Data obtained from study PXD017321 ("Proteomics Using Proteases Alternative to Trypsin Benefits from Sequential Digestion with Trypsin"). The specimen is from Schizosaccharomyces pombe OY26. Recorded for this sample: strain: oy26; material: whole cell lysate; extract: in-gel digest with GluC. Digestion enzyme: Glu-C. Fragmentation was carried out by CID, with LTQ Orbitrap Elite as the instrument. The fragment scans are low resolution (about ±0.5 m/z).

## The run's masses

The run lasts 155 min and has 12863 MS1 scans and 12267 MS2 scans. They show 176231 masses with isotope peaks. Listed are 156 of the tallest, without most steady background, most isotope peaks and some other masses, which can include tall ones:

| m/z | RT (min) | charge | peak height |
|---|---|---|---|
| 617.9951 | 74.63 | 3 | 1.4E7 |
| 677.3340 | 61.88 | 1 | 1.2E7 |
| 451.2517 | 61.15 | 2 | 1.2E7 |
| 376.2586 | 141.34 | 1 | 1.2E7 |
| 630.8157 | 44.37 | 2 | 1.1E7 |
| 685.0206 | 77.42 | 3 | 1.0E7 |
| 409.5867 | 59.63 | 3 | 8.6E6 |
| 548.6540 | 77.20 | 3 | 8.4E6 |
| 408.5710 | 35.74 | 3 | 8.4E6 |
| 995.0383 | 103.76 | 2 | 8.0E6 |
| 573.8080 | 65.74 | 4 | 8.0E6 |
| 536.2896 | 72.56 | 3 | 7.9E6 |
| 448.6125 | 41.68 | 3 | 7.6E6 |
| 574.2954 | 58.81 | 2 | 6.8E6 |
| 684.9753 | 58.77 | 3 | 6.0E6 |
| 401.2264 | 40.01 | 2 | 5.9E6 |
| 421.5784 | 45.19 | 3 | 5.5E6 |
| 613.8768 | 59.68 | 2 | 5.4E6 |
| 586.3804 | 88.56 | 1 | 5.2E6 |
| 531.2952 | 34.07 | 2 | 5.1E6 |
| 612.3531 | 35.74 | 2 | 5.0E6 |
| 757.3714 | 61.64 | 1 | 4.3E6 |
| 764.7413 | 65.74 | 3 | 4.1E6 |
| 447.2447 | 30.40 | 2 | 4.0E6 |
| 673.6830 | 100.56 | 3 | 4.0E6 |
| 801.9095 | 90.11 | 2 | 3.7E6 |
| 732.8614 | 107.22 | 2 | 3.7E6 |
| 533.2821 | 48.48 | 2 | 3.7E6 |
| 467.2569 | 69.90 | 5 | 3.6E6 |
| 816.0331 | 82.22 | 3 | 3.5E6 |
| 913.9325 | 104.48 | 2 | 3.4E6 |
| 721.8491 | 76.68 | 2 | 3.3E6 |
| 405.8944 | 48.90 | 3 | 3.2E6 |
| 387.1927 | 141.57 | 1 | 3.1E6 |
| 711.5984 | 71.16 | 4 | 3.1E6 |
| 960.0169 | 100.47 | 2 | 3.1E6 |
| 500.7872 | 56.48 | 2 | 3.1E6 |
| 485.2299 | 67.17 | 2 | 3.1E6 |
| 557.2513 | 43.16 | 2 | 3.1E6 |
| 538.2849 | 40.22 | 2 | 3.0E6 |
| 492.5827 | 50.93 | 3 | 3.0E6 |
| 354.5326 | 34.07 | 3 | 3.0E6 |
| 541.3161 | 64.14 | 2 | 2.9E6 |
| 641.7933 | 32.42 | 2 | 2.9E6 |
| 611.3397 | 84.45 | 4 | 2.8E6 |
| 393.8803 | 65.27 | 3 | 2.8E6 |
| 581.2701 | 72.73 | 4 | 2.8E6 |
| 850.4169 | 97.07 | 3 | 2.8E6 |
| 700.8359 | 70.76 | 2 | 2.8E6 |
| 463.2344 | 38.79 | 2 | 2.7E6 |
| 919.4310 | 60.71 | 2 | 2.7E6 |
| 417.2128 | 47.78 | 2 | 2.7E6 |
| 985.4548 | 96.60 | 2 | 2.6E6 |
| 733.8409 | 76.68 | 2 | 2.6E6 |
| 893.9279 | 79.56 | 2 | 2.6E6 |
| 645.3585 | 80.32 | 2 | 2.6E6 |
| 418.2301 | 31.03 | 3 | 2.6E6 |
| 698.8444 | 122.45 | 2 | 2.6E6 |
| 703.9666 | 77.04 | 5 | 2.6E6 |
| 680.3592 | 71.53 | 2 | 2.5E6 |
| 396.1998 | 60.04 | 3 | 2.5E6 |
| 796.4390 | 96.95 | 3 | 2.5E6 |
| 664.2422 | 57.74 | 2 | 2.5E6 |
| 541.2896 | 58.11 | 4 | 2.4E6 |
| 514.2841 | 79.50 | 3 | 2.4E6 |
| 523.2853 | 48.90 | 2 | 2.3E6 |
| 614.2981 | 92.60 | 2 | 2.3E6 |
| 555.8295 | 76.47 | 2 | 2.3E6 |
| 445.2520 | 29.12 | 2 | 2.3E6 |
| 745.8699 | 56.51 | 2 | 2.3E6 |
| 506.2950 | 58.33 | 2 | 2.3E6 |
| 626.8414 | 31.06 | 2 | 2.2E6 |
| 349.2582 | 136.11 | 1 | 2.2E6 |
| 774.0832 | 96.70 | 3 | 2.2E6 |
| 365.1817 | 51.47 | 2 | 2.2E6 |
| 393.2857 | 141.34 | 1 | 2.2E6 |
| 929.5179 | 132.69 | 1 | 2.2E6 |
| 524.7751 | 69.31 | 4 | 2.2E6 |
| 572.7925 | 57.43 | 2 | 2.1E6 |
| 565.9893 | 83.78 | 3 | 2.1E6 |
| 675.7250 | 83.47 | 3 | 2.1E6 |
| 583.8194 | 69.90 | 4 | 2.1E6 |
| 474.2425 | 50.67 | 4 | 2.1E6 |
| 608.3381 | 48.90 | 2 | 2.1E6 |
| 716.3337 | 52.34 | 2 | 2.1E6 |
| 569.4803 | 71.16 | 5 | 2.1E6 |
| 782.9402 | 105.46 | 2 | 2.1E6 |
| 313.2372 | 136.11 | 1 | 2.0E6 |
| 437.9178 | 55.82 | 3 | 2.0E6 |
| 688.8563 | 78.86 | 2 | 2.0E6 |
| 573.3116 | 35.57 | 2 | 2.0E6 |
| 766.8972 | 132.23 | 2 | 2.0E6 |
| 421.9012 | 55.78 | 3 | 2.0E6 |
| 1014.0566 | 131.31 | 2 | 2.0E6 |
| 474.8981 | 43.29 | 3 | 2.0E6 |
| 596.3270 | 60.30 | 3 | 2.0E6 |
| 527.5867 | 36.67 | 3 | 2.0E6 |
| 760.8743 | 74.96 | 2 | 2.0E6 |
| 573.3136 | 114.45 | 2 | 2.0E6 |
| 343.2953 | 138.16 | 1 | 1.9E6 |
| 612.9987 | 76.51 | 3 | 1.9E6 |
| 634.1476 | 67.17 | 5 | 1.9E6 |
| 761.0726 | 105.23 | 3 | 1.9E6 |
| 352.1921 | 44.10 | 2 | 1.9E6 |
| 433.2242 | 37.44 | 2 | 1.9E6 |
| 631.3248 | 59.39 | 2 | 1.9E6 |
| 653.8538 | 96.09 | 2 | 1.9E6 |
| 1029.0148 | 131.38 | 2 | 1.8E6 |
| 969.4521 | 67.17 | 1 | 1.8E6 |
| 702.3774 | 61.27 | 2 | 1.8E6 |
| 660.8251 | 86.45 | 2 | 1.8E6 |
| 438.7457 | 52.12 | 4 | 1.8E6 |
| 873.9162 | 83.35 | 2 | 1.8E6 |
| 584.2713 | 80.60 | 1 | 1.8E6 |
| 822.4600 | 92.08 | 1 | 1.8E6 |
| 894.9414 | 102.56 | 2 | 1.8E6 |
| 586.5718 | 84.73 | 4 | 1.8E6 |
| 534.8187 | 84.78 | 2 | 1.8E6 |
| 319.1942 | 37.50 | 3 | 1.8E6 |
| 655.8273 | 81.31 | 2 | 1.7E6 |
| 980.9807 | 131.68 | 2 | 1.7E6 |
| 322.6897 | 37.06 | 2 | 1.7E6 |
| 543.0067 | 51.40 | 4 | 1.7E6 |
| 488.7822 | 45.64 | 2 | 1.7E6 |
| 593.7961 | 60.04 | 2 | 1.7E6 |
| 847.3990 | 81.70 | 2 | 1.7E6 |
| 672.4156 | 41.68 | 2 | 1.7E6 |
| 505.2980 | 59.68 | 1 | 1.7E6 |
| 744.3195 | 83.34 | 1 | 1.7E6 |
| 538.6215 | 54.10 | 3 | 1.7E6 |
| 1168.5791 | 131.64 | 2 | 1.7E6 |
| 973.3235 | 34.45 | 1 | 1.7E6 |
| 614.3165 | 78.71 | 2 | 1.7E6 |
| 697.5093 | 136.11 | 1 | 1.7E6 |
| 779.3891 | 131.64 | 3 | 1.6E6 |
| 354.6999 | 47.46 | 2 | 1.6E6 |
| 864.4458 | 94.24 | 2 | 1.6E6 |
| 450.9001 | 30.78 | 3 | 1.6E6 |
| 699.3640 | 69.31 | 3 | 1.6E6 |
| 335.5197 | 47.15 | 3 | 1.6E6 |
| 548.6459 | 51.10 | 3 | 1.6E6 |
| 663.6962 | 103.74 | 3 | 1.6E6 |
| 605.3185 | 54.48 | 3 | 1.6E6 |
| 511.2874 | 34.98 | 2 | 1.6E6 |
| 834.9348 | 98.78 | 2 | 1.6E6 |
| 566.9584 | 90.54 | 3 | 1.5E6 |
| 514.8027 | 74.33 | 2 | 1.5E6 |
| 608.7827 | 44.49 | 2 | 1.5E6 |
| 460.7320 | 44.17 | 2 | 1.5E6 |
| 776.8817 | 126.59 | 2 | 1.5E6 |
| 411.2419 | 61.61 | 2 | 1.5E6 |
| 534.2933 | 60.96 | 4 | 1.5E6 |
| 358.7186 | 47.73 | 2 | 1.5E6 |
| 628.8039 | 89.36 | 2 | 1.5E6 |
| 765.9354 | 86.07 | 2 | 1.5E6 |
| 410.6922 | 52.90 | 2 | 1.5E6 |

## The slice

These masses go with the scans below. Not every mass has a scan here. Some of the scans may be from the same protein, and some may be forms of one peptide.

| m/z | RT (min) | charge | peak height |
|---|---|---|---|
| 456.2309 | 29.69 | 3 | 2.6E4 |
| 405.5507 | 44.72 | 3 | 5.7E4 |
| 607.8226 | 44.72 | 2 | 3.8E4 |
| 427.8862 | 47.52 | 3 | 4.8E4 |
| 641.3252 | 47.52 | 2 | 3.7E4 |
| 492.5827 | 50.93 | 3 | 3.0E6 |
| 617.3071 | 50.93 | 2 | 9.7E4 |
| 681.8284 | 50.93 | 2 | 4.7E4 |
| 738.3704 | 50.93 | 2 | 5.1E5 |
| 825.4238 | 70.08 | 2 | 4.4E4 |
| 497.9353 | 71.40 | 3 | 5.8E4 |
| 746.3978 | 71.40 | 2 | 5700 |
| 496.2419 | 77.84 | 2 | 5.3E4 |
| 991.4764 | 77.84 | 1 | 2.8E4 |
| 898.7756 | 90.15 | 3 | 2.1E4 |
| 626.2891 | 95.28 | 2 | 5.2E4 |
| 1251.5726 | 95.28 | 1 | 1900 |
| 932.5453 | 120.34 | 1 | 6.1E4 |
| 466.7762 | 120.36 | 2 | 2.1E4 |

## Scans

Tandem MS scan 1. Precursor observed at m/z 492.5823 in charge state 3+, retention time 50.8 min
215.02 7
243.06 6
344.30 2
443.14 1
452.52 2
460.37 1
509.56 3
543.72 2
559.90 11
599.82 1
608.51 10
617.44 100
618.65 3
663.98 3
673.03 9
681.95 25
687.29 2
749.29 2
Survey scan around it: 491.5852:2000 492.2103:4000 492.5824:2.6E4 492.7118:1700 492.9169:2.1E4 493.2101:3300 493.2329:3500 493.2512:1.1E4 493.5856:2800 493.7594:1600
Candidates: {"LEDTNTDALRKAE": "99%"}
From: Ribosome-associated molecular chaperone sks2 (sks2, Q10284)
Peaks accounted for: y6++ = 344.30; y9++ = 509.56; y10++ = 559.90; y11++ = 617.44; y12++ = 681.95; b2 = 243.06; y11-H2O++ = 608.51; y12-H2O++ = 673.03; a2 = 215.02

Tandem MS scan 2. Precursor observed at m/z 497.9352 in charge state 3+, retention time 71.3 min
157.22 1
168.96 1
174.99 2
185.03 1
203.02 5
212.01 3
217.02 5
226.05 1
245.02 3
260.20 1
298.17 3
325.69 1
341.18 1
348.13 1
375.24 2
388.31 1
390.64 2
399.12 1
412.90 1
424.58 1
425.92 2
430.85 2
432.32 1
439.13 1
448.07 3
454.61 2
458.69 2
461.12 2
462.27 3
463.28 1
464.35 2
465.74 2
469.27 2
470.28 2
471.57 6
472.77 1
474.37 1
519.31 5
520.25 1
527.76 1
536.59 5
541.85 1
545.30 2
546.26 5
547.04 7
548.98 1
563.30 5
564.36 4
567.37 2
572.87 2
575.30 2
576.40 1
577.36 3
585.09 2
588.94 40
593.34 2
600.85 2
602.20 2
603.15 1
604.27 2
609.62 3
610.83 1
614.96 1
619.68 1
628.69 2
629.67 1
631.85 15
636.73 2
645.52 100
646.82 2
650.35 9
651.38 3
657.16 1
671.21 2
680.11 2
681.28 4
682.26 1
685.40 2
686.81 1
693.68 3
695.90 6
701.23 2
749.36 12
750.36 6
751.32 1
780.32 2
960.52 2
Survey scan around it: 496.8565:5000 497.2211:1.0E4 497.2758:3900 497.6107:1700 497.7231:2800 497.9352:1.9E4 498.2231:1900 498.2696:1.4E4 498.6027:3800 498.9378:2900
Candidates: {"TTISEPNVMMKLK": "99%"}
From: Ribosome-associated molecular chaperone sks2 (sks2, Q10284)
Peaks accounted for: y4 = 519.31; y5 = 650.35; y6 = 749.36; y10++ = 588.94; y11++ = 645.52; y12++ = 695.90; b2 = 203.02; b3-H2O = 298.17; a2 = 174.99; y4 isotope = 520.25; y5 isotope = 651.38; y6 isotope = 750.36

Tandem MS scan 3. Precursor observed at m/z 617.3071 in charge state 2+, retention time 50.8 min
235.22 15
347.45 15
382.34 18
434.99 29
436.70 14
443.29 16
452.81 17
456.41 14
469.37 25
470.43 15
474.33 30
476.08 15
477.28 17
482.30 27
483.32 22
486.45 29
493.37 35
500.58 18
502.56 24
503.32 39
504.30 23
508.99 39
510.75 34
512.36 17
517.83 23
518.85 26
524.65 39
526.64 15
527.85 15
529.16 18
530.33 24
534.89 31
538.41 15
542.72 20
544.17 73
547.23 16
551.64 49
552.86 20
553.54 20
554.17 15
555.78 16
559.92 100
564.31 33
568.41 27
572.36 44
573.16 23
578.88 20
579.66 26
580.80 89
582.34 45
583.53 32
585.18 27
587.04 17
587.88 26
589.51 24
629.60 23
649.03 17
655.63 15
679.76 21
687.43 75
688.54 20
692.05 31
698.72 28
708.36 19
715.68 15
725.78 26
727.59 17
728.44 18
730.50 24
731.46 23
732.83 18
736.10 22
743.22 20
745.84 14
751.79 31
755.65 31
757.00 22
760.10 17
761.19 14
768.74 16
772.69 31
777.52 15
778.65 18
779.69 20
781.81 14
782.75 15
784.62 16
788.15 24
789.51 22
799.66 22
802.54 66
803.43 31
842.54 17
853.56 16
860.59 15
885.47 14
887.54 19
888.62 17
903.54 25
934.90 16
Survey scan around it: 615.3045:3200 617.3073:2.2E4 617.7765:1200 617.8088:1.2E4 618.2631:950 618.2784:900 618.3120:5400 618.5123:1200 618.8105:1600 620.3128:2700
Candidates: {"DTNTDALRKAE": "99%"}
From: Ribosome-associated molecular chaperone sks2 (sks2, Q10284)
Peaks accounted for: y4 = 503.32; y6 = 687.43; y7 = 802.54; y8 = 903.54; y10++ = 559.92; b5 = 547.23; b8 = 887.54; b5-H2O = 529.16; y6 isotope = 688.54; y7 isotope = 803.43

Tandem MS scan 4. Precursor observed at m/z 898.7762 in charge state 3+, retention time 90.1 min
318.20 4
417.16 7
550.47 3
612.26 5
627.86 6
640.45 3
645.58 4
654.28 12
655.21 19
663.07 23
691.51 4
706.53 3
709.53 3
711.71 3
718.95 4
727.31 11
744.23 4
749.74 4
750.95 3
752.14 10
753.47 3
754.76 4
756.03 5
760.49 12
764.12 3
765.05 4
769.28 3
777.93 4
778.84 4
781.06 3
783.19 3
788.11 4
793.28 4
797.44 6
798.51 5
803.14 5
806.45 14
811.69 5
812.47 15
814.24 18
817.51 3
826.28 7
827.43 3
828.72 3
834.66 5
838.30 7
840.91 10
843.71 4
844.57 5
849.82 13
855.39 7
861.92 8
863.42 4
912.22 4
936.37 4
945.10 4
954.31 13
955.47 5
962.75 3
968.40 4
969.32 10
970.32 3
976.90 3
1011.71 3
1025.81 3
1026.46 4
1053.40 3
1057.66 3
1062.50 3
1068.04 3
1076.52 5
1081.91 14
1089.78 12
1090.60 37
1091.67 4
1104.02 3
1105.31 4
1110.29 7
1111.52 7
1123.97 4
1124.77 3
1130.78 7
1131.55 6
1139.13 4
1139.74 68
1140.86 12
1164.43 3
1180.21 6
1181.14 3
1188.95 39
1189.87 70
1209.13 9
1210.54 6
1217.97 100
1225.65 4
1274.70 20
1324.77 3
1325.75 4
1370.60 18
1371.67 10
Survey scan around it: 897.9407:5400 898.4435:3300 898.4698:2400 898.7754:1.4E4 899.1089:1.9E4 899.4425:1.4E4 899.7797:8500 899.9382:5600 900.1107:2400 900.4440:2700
Candidates: {"VDKSNMMYKNIPQTAVDDQVVGLE": "98%"}
From: Putative holocytochrome-c synthase (SPBC26H8.12, O74794)
Peaks accounted for: y3 = 318.20; y4 = 417.16; y13 = 1370.60; y16++ = 863.42; y17++ = 945.10; b8 = 969.32; b11++ = 663.07; b19++ = 1089.78; b19+++ = 727.31; b20++ = 1139.74; b21++ = 1188.95; b22++ = 1217.97; b23+++ = 849.82; b8 isotope = 970.32; y13 isotope = 1371.67

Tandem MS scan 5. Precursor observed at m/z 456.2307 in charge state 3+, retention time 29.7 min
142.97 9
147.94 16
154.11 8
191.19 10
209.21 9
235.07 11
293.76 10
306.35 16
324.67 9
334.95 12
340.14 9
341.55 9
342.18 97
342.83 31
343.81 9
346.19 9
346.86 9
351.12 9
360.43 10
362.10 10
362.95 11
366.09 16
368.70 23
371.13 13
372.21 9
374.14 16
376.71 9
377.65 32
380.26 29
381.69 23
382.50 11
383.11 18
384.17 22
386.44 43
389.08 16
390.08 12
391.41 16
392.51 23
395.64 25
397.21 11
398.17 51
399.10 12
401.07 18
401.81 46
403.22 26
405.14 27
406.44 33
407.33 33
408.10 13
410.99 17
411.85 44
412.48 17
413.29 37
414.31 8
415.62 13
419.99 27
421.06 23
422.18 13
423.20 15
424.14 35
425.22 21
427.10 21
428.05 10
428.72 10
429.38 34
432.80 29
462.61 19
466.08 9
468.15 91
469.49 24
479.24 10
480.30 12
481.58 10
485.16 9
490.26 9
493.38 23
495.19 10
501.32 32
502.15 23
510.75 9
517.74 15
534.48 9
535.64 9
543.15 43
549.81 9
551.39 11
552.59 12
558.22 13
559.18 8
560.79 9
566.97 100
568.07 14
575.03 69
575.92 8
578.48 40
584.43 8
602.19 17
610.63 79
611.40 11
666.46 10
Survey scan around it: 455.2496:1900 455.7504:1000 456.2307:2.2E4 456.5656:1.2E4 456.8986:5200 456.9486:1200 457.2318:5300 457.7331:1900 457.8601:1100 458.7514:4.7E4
Candidates: no reliable match

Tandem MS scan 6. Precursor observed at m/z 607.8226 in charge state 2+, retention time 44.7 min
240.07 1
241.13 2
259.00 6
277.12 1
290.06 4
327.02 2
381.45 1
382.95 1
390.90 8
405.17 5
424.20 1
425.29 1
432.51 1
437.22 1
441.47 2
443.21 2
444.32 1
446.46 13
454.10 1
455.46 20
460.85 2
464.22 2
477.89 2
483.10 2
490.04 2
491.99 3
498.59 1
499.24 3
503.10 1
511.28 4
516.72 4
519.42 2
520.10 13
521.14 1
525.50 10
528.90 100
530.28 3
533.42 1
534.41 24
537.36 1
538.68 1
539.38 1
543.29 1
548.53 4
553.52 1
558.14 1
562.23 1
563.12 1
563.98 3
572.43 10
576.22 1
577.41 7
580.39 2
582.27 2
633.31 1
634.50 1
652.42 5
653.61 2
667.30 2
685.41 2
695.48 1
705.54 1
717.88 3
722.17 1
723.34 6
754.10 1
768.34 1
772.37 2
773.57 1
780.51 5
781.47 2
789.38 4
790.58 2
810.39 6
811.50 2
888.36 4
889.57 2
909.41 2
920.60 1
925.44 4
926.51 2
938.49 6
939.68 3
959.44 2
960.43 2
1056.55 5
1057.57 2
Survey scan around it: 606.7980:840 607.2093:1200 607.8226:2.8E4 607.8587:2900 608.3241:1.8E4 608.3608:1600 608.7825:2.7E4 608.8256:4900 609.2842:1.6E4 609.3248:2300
Candidates: {"ASPAVRLDKEE": "99%"}
From: Phenylalanine--tRNA ligase alpha subunit (frs2, O42870)
Peaks accounted for: y3 = 405.17; y4 = 520.10; y6 = 789.38; y7 = 888.36; y8 = 959.44; y9 = 1056.55; y9++ = 528.90; y10++ = 572.43; b8 = 810.39; b9 = 938.49; b10++ = 534.41; y2-H2O = 259.00; y6-NH3 = 772.37; y4 isotope = 521.14; y6-NH3 isotope = 773.57; y6 isotope = 790.58; b8 isotope = 811.50; b9 isotope = 939.68; y8 isotope = 960.43; y9 isotope = 1057.57

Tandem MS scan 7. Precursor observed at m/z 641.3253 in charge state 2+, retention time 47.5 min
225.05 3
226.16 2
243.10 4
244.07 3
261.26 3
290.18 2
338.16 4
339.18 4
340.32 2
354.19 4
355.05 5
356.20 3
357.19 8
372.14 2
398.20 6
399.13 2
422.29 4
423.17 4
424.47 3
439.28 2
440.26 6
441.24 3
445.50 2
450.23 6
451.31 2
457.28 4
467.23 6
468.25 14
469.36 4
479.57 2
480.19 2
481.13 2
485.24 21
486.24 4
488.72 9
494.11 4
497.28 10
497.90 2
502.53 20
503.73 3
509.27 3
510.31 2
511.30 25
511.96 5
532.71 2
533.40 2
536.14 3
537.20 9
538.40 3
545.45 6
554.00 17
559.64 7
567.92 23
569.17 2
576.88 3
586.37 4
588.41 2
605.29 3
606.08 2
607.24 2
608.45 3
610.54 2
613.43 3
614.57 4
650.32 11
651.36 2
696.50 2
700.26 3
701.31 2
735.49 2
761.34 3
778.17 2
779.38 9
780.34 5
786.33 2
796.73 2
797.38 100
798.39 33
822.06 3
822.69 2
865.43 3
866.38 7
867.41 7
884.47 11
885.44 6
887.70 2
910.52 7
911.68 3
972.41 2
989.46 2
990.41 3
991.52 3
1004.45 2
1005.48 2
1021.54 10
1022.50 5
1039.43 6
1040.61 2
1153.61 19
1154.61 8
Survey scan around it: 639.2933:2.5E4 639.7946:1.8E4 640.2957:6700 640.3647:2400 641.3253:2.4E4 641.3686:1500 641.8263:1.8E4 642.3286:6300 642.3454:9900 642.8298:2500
Candidates: {"KNEIPNTSHLE": "99%"}
From: Phenylalanine--tRNA ligase alpha subunit (frs2, O42870)
Peaks accounted for: y2 = 261.26; y3 = 398.20; y5 = 586.37; y6 = 700.26; y7 = 797.38; y8 = 910.52; y9 = 1039.43; y10 = 1153.61; b8 = 884.47; b9 = 1021.54; b10++ = 567.92; b3-H2O = 354.19; b4-NH3 = 468.25; b8-H2O = 866.38; b8-NH3 = 867.41; a4 = 457.28; y4 or b4 = 485.24; b9++ or y9-H2O++ = 511.30; b7-H2O or y7-H2O = 779.38; y3 isotope = 399.13; b4-NH3 isotope = 469.36; y7 isotope = 798.39; b8 isotope = 885.44; y8 isotope = 911.68; y9 isotope = 1040.61; y10 isotope = 1154.61

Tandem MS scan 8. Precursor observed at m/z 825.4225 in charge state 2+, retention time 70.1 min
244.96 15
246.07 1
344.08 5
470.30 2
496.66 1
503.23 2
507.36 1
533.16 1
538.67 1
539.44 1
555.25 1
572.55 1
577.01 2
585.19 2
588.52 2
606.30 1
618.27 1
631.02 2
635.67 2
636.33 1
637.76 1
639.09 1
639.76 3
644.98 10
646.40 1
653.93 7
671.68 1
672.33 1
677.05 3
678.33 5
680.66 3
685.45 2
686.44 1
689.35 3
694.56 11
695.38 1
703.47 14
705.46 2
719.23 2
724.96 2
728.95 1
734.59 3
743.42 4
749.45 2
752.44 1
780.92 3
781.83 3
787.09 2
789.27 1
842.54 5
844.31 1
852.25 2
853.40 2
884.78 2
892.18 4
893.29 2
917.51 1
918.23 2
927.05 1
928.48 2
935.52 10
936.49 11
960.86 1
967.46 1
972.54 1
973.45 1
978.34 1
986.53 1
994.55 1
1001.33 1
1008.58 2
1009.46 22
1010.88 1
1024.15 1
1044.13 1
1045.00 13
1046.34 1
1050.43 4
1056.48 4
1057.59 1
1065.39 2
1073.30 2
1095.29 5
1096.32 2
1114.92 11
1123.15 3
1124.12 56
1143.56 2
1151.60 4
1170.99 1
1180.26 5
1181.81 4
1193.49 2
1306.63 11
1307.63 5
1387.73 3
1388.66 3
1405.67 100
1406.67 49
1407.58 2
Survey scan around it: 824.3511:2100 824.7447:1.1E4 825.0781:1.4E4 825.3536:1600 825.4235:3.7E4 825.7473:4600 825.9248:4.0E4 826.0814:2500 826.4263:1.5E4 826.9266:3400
Candidates: {"VLTGVDSKQQSYVPE": "99%"}
From: Putative holocytochrome-c synthase (SPBC26H8.12, O74794)
Peaks accounted for: y2 = 244.96; y3 = 344.08; y9 = 1065.39; b6 = 585.19; b9 = 928.48; b10 = 1056.48; b12 = 1306.63; b13 = 1405.67; b13++ = 703.47; b12-H2O++ = 644.98; b13-H2O = 1387.73; b13-NH3 = 1388.66; b10 isotope = 1057.59; b12 isotope = 1307.63; b13 isotope = 1406.67

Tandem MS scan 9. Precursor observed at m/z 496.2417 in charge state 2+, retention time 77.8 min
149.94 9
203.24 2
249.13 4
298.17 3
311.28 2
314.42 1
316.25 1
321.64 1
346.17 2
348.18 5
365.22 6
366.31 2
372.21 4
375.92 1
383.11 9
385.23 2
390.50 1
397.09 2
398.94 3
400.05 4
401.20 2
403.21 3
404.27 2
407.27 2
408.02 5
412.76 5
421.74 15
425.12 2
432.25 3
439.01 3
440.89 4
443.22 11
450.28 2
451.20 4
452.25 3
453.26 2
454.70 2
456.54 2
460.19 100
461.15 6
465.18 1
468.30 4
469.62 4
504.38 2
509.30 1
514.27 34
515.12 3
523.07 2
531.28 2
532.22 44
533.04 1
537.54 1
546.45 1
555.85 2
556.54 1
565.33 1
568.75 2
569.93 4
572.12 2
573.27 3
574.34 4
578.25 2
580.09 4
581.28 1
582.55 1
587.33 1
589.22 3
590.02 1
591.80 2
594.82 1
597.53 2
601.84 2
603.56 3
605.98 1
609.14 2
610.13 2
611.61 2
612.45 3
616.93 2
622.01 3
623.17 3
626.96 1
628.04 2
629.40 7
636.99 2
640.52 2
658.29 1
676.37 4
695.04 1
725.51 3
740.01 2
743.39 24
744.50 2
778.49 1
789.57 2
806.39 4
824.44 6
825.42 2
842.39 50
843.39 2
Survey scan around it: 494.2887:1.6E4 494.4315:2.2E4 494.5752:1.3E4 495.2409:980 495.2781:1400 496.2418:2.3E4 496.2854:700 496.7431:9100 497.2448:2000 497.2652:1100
Candidates: {"TTISEPNVM": "99%"}
From: Ribosome-associated molecular chaperone sks2 (sks2, Q10284)
Peaks accounted for: y1 = 149.94; y2 = 249.13; y4 = 460.19; y5 = 589.22; y6 = 676.37; b4 = 403.21; b5 = 532.22; b6 = 629.40; b7 = 743.39; b8 = 842.39; y4-NH3 = 443.22; b3-H2O = 298.17; b5-H2O = 514.27; b8-H2O = 824.44; y4 isotope = 461.15; b5-H2O isotope = 515.12; b5 isotope = 533.04; b7 isotope = 744.50; b8 isotope = 843.39

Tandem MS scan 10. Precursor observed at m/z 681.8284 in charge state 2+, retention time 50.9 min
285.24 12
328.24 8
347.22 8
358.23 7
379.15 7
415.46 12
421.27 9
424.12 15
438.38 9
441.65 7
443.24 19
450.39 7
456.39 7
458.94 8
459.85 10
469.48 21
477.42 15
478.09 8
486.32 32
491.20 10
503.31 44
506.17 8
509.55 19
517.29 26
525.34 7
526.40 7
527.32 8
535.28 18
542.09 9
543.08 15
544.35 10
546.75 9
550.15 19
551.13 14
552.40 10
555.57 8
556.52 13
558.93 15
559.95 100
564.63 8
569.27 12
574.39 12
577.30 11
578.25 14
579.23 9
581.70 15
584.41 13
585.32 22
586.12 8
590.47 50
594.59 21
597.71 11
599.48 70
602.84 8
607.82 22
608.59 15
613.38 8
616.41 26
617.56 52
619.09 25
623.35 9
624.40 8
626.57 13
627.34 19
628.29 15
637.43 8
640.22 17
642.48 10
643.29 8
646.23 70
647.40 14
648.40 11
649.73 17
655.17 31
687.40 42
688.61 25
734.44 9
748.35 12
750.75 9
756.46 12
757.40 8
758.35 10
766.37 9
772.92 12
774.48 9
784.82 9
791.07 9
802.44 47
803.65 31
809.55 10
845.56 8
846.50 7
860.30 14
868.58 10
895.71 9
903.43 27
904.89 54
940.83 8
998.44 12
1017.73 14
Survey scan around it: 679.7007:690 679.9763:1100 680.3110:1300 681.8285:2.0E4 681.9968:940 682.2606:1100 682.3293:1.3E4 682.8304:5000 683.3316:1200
Relative to scan 3, the neutral mass is about 129.04 Da heavier. The peaks in common include scan 3's y4, y6, y7, y8 and y10++.
Candidates: {"EDTNTDALRKAE": "99%"}
From: Ribosome-associated molecular chaperone sks2 (sks2, Q10284)
Peaks accounted for: y3 = 347.22; y4 = 503.31; y5 = 616.41; y6 = 687.40; y7 = 802.44; y8 = 903.43; y10++ = 559.95; y11++ = 617.56; b8 = 860.30; b9-H2O = 998.44

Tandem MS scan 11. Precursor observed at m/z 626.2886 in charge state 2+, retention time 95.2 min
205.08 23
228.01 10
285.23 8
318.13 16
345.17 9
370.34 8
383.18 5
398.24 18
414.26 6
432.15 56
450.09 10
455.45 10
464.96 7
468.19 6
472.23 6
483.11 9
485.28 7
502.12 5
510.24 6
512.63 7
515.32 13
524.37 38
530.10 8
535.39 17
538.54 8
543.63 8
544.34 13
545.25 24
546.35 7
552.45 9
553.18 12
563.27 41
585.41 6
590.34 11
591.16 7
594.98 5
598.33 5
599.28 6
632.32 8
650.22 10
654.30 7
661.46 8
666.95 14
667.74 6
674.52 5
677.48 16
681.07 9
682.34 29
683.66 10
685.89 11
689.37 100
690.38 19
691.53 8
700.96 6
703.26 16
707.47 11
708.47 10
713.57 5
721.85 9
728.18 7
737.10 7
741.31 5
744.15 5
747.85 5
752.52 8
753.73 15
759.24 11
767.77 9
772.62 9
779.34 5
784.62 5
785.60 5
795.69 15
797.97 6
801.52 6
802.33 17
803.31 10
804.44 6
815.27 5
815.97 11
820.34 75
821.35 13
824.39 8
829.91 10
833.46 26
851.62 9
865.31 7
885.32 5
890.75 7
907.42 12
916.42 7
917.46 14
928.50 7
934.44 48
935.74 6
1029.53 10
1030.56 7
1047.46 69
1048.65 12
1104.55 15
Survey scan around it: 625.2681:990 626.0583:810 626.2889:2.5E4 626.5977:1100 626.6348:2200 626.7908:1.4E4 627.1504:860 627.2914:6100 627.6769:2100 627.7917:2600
Candidates: {"IC[Carbamidomethyl]ASMSGLNIGE": "99%"}
From: Phenylalanine--tRNA ligase alpha subunit (frs2, O42870)
Peaks accounted for: y2 = 205.08; y3 = 318.13; y5 = 545.25; y7 = 689.37; y8 = 820.34; y9 = 907.42; b3 = 345.17; b5 = 563.27; b6 = 650.22; b9 = 934.44; b10 = 1047.46; b11 = 1104.55; b6-H2O = 632.32; b9-H2O = 916.42; b10-H2O = 1029.53; y4 or b4 = 432.15; b8-H2O or y8-H2O = 802.33; y5 isotope = 546.35; y7 isotope = 690.38; y8 isotope = 821.35; b10 isotope = 1048.65

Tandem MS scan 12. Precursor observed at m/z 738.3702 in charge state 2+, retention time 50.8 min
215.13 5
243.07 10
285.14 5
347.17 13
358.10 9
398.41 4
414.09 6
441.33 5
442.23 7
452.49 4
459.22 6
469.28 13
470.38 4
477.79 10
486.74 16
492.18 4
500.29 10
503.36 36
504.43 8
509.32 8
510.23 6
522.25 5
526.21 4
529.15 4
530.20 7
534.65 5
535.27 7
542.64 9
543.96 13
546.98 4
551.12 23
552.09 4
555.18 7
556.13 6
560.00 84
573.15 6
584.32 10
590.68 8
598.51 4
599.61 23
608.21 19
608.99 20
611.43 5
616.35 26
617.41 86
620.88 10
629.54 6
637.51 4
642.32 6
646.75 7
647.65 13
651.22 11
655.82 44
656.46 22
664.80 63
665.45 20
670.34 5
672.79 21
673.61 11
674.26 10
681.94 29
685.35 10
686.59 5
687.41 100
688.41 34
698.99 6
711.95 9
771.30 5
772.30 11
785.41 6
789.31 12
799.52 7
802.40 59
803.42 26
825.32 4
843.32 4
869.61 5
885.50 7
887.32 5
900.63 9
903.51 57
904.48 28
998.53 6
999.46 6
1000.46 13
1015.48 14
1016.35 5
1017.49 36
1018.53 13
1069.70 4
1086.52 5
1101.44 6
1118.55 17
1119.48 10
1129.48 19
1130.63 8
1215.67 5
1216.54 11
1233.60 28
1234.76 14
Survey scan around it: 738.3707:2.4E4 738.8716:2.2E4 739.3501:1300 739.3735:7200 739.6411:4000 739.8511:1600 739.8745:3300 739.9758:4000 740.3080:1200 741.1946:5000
Same neutral mass as scan 1, in a different charge state and at about the same time. The peaks in common include that scan's b2, y9++, y10++, y11++ and y12++.
Candidates: {"LEDTNTDALRKAE": "99%"}
From: Ribosome-associated molecular chaperone sks2 (sks2, Q10284)
Peaks accounted for: y3 = 347.17; y4 = 503.36; y5 = 616.35; y6 = 687.41; y7 = 802.40; y8 = 903.51; y9 = 1017.49; y9++ = 509.32; y10 = 1118.55; y10++ = 560.00; y11 = 1233.60; y11++ = 617.41; y12++ = 681.94; b2 = 243.07; b3 = 358.10; b4 = 459.22; b5 = 573.15; b6 = 674.26; b7 = 789.31; b10 = 1129.48; b12++ = 664.80; y6-NH3 = 670.34; y7-NH3 = 785.41; y8-H2O = 885.50; y9-NH3 = 1000.46; y11-H2O = 1215.67; y11-NH3 = 1216.54; b5-H2O = 555.18; b7-H2O = 771.30; b7-NH3 = 772.30; b8-NH3 = 843.32; a2 = 215.13; y4 isotope = 504.43; y6 isotope = 688.41; y7 isotope = 803.42; y8 isotope = 904.48; y9 isotope = 1018.53; y10 isotope = 1119.48; b10 isotope = 1130.63; y11 isotope = 1234.76

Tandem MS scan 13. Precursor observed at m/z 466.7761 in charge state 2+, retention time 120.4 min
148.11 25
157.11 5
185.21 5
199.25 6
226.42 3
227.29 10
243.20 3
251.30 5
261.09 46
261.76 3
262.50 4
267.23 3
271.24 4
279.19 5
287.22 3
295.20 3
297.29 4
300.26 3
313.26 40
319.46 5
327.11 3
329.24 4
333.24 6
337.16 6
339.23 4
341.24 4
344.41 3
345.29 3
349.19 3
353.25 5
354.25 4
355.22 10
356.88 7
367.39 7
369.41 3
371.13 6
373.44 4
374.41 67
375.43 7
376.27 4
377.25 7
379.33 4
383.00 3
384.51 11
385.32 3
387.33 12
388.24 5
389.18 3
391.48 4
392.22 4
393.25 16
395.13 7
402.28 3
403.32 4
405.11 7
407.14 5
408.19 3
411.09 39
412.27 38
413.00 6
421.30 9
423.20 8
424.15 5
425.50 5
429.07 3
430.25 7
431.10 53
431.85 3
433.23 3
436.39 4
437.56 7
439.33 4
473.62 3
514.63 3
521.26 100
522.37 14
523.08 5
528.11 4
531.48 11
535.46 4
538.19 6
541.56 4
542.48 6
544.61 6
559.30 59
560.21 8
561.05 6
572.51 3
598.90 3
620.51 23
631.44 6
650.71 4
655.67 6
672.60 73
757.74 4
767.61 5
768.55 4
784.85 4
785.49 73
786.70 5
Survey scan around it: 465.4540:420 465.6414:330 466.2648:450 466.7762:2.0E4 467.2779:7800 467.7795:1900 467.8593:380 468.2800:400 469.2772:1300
Candidates: {"ALQVFLLE": "99%"}
From: Phenylalanine--tRNA ligase alpha subunit (frs2, O42870)
Peaks accounted for: y1 = 148.11; y2 = 261.09; y3 = 374.41; y4 = 521.26; y5 = 620.51; b2 = 185.21; b3 = 313.26; b5 = 559.30; b6 = 672.60; b7 = 785.49; b3-H2O = 295.20; a2 = 157.11; y3 isotope = 375.43; y4 isotope = 522.37; b5 isotope = 560.21

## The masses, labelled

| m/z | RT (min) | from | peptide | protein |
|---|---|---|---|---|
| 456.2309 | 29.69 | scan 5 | unlabelled | - |
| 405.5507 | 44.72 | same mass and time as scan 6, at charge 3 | ASPAVRLDKEE | frs2 |
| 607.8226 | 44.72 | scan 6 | ASPAVRLDKEE | frs2 |
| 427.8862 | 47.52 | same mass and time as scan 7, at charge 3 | KNEIPNTSHLE | frs2 |
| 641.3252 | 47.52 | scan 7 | KNEIPNTSHLE | frs2 |
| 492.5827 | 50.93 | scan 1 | LEDTNTDALRKAE | sks2 |
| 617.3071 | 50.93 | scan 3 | DTNTDALRKAE | sks2 |
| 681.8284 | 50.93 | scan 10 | EDTNTDALRKAE | sks2 |
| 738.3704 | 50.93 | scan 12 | LEDTNTDALRKAE | sks2 |
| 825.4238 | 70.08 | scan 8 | VLTGVDSKQQSYVPE | SPBC26H8.12 |
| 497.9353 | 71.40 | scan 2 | TTISEPNVMMKLK | sks2 |
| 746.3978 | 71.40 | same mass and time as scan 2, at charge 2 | TTISEPNVMMKLK | sks2 |
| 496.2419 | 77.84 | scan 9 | TTISEPNVM | sks2 |
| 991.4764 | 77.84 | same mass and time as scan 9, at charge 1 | TTISEPNVM | sks2 |
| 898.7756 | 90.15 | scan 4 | VDKSNMMYKNIPQTAVDDQVVGLE | SPBC26H8.12 |
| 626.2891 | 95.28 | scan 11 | IC[Carbamidomethyl]ASMSGLNIGE | frs2 |
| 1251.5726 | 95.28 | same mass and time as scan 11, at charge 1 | IC[Carbamidomethyl]ASMSGLNIGE | frs2 |
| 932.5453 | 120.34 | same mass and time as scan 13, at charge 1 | ALQVFLLE | frs2 |
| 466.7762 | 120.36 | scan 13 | ALQVFLLE | frs2 |

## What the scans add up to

- Scans 1, 2, 3, 9, 10 and 12: 5 peptides of Ribosome-associated molecular chaperone sks2 (sks2, Q10284). These scans cover residues 554-566 and 586-598 of its 613 residues.
- Scans 4 and 8: 2 peptides of Putative holocytochrome-c synthase (SPBC26H8.12, O74794). These scans cover residues 140-154 and 182-205 of its 377 residues.
- Scans 6, 7, 11 and 13: 4 peptides of Phenylalanine--tRNA ligase alpha subunit (frs2, O42870). These scans cover residues 6-13, 18-28, 85-96 and 489-499 of its 499 residues.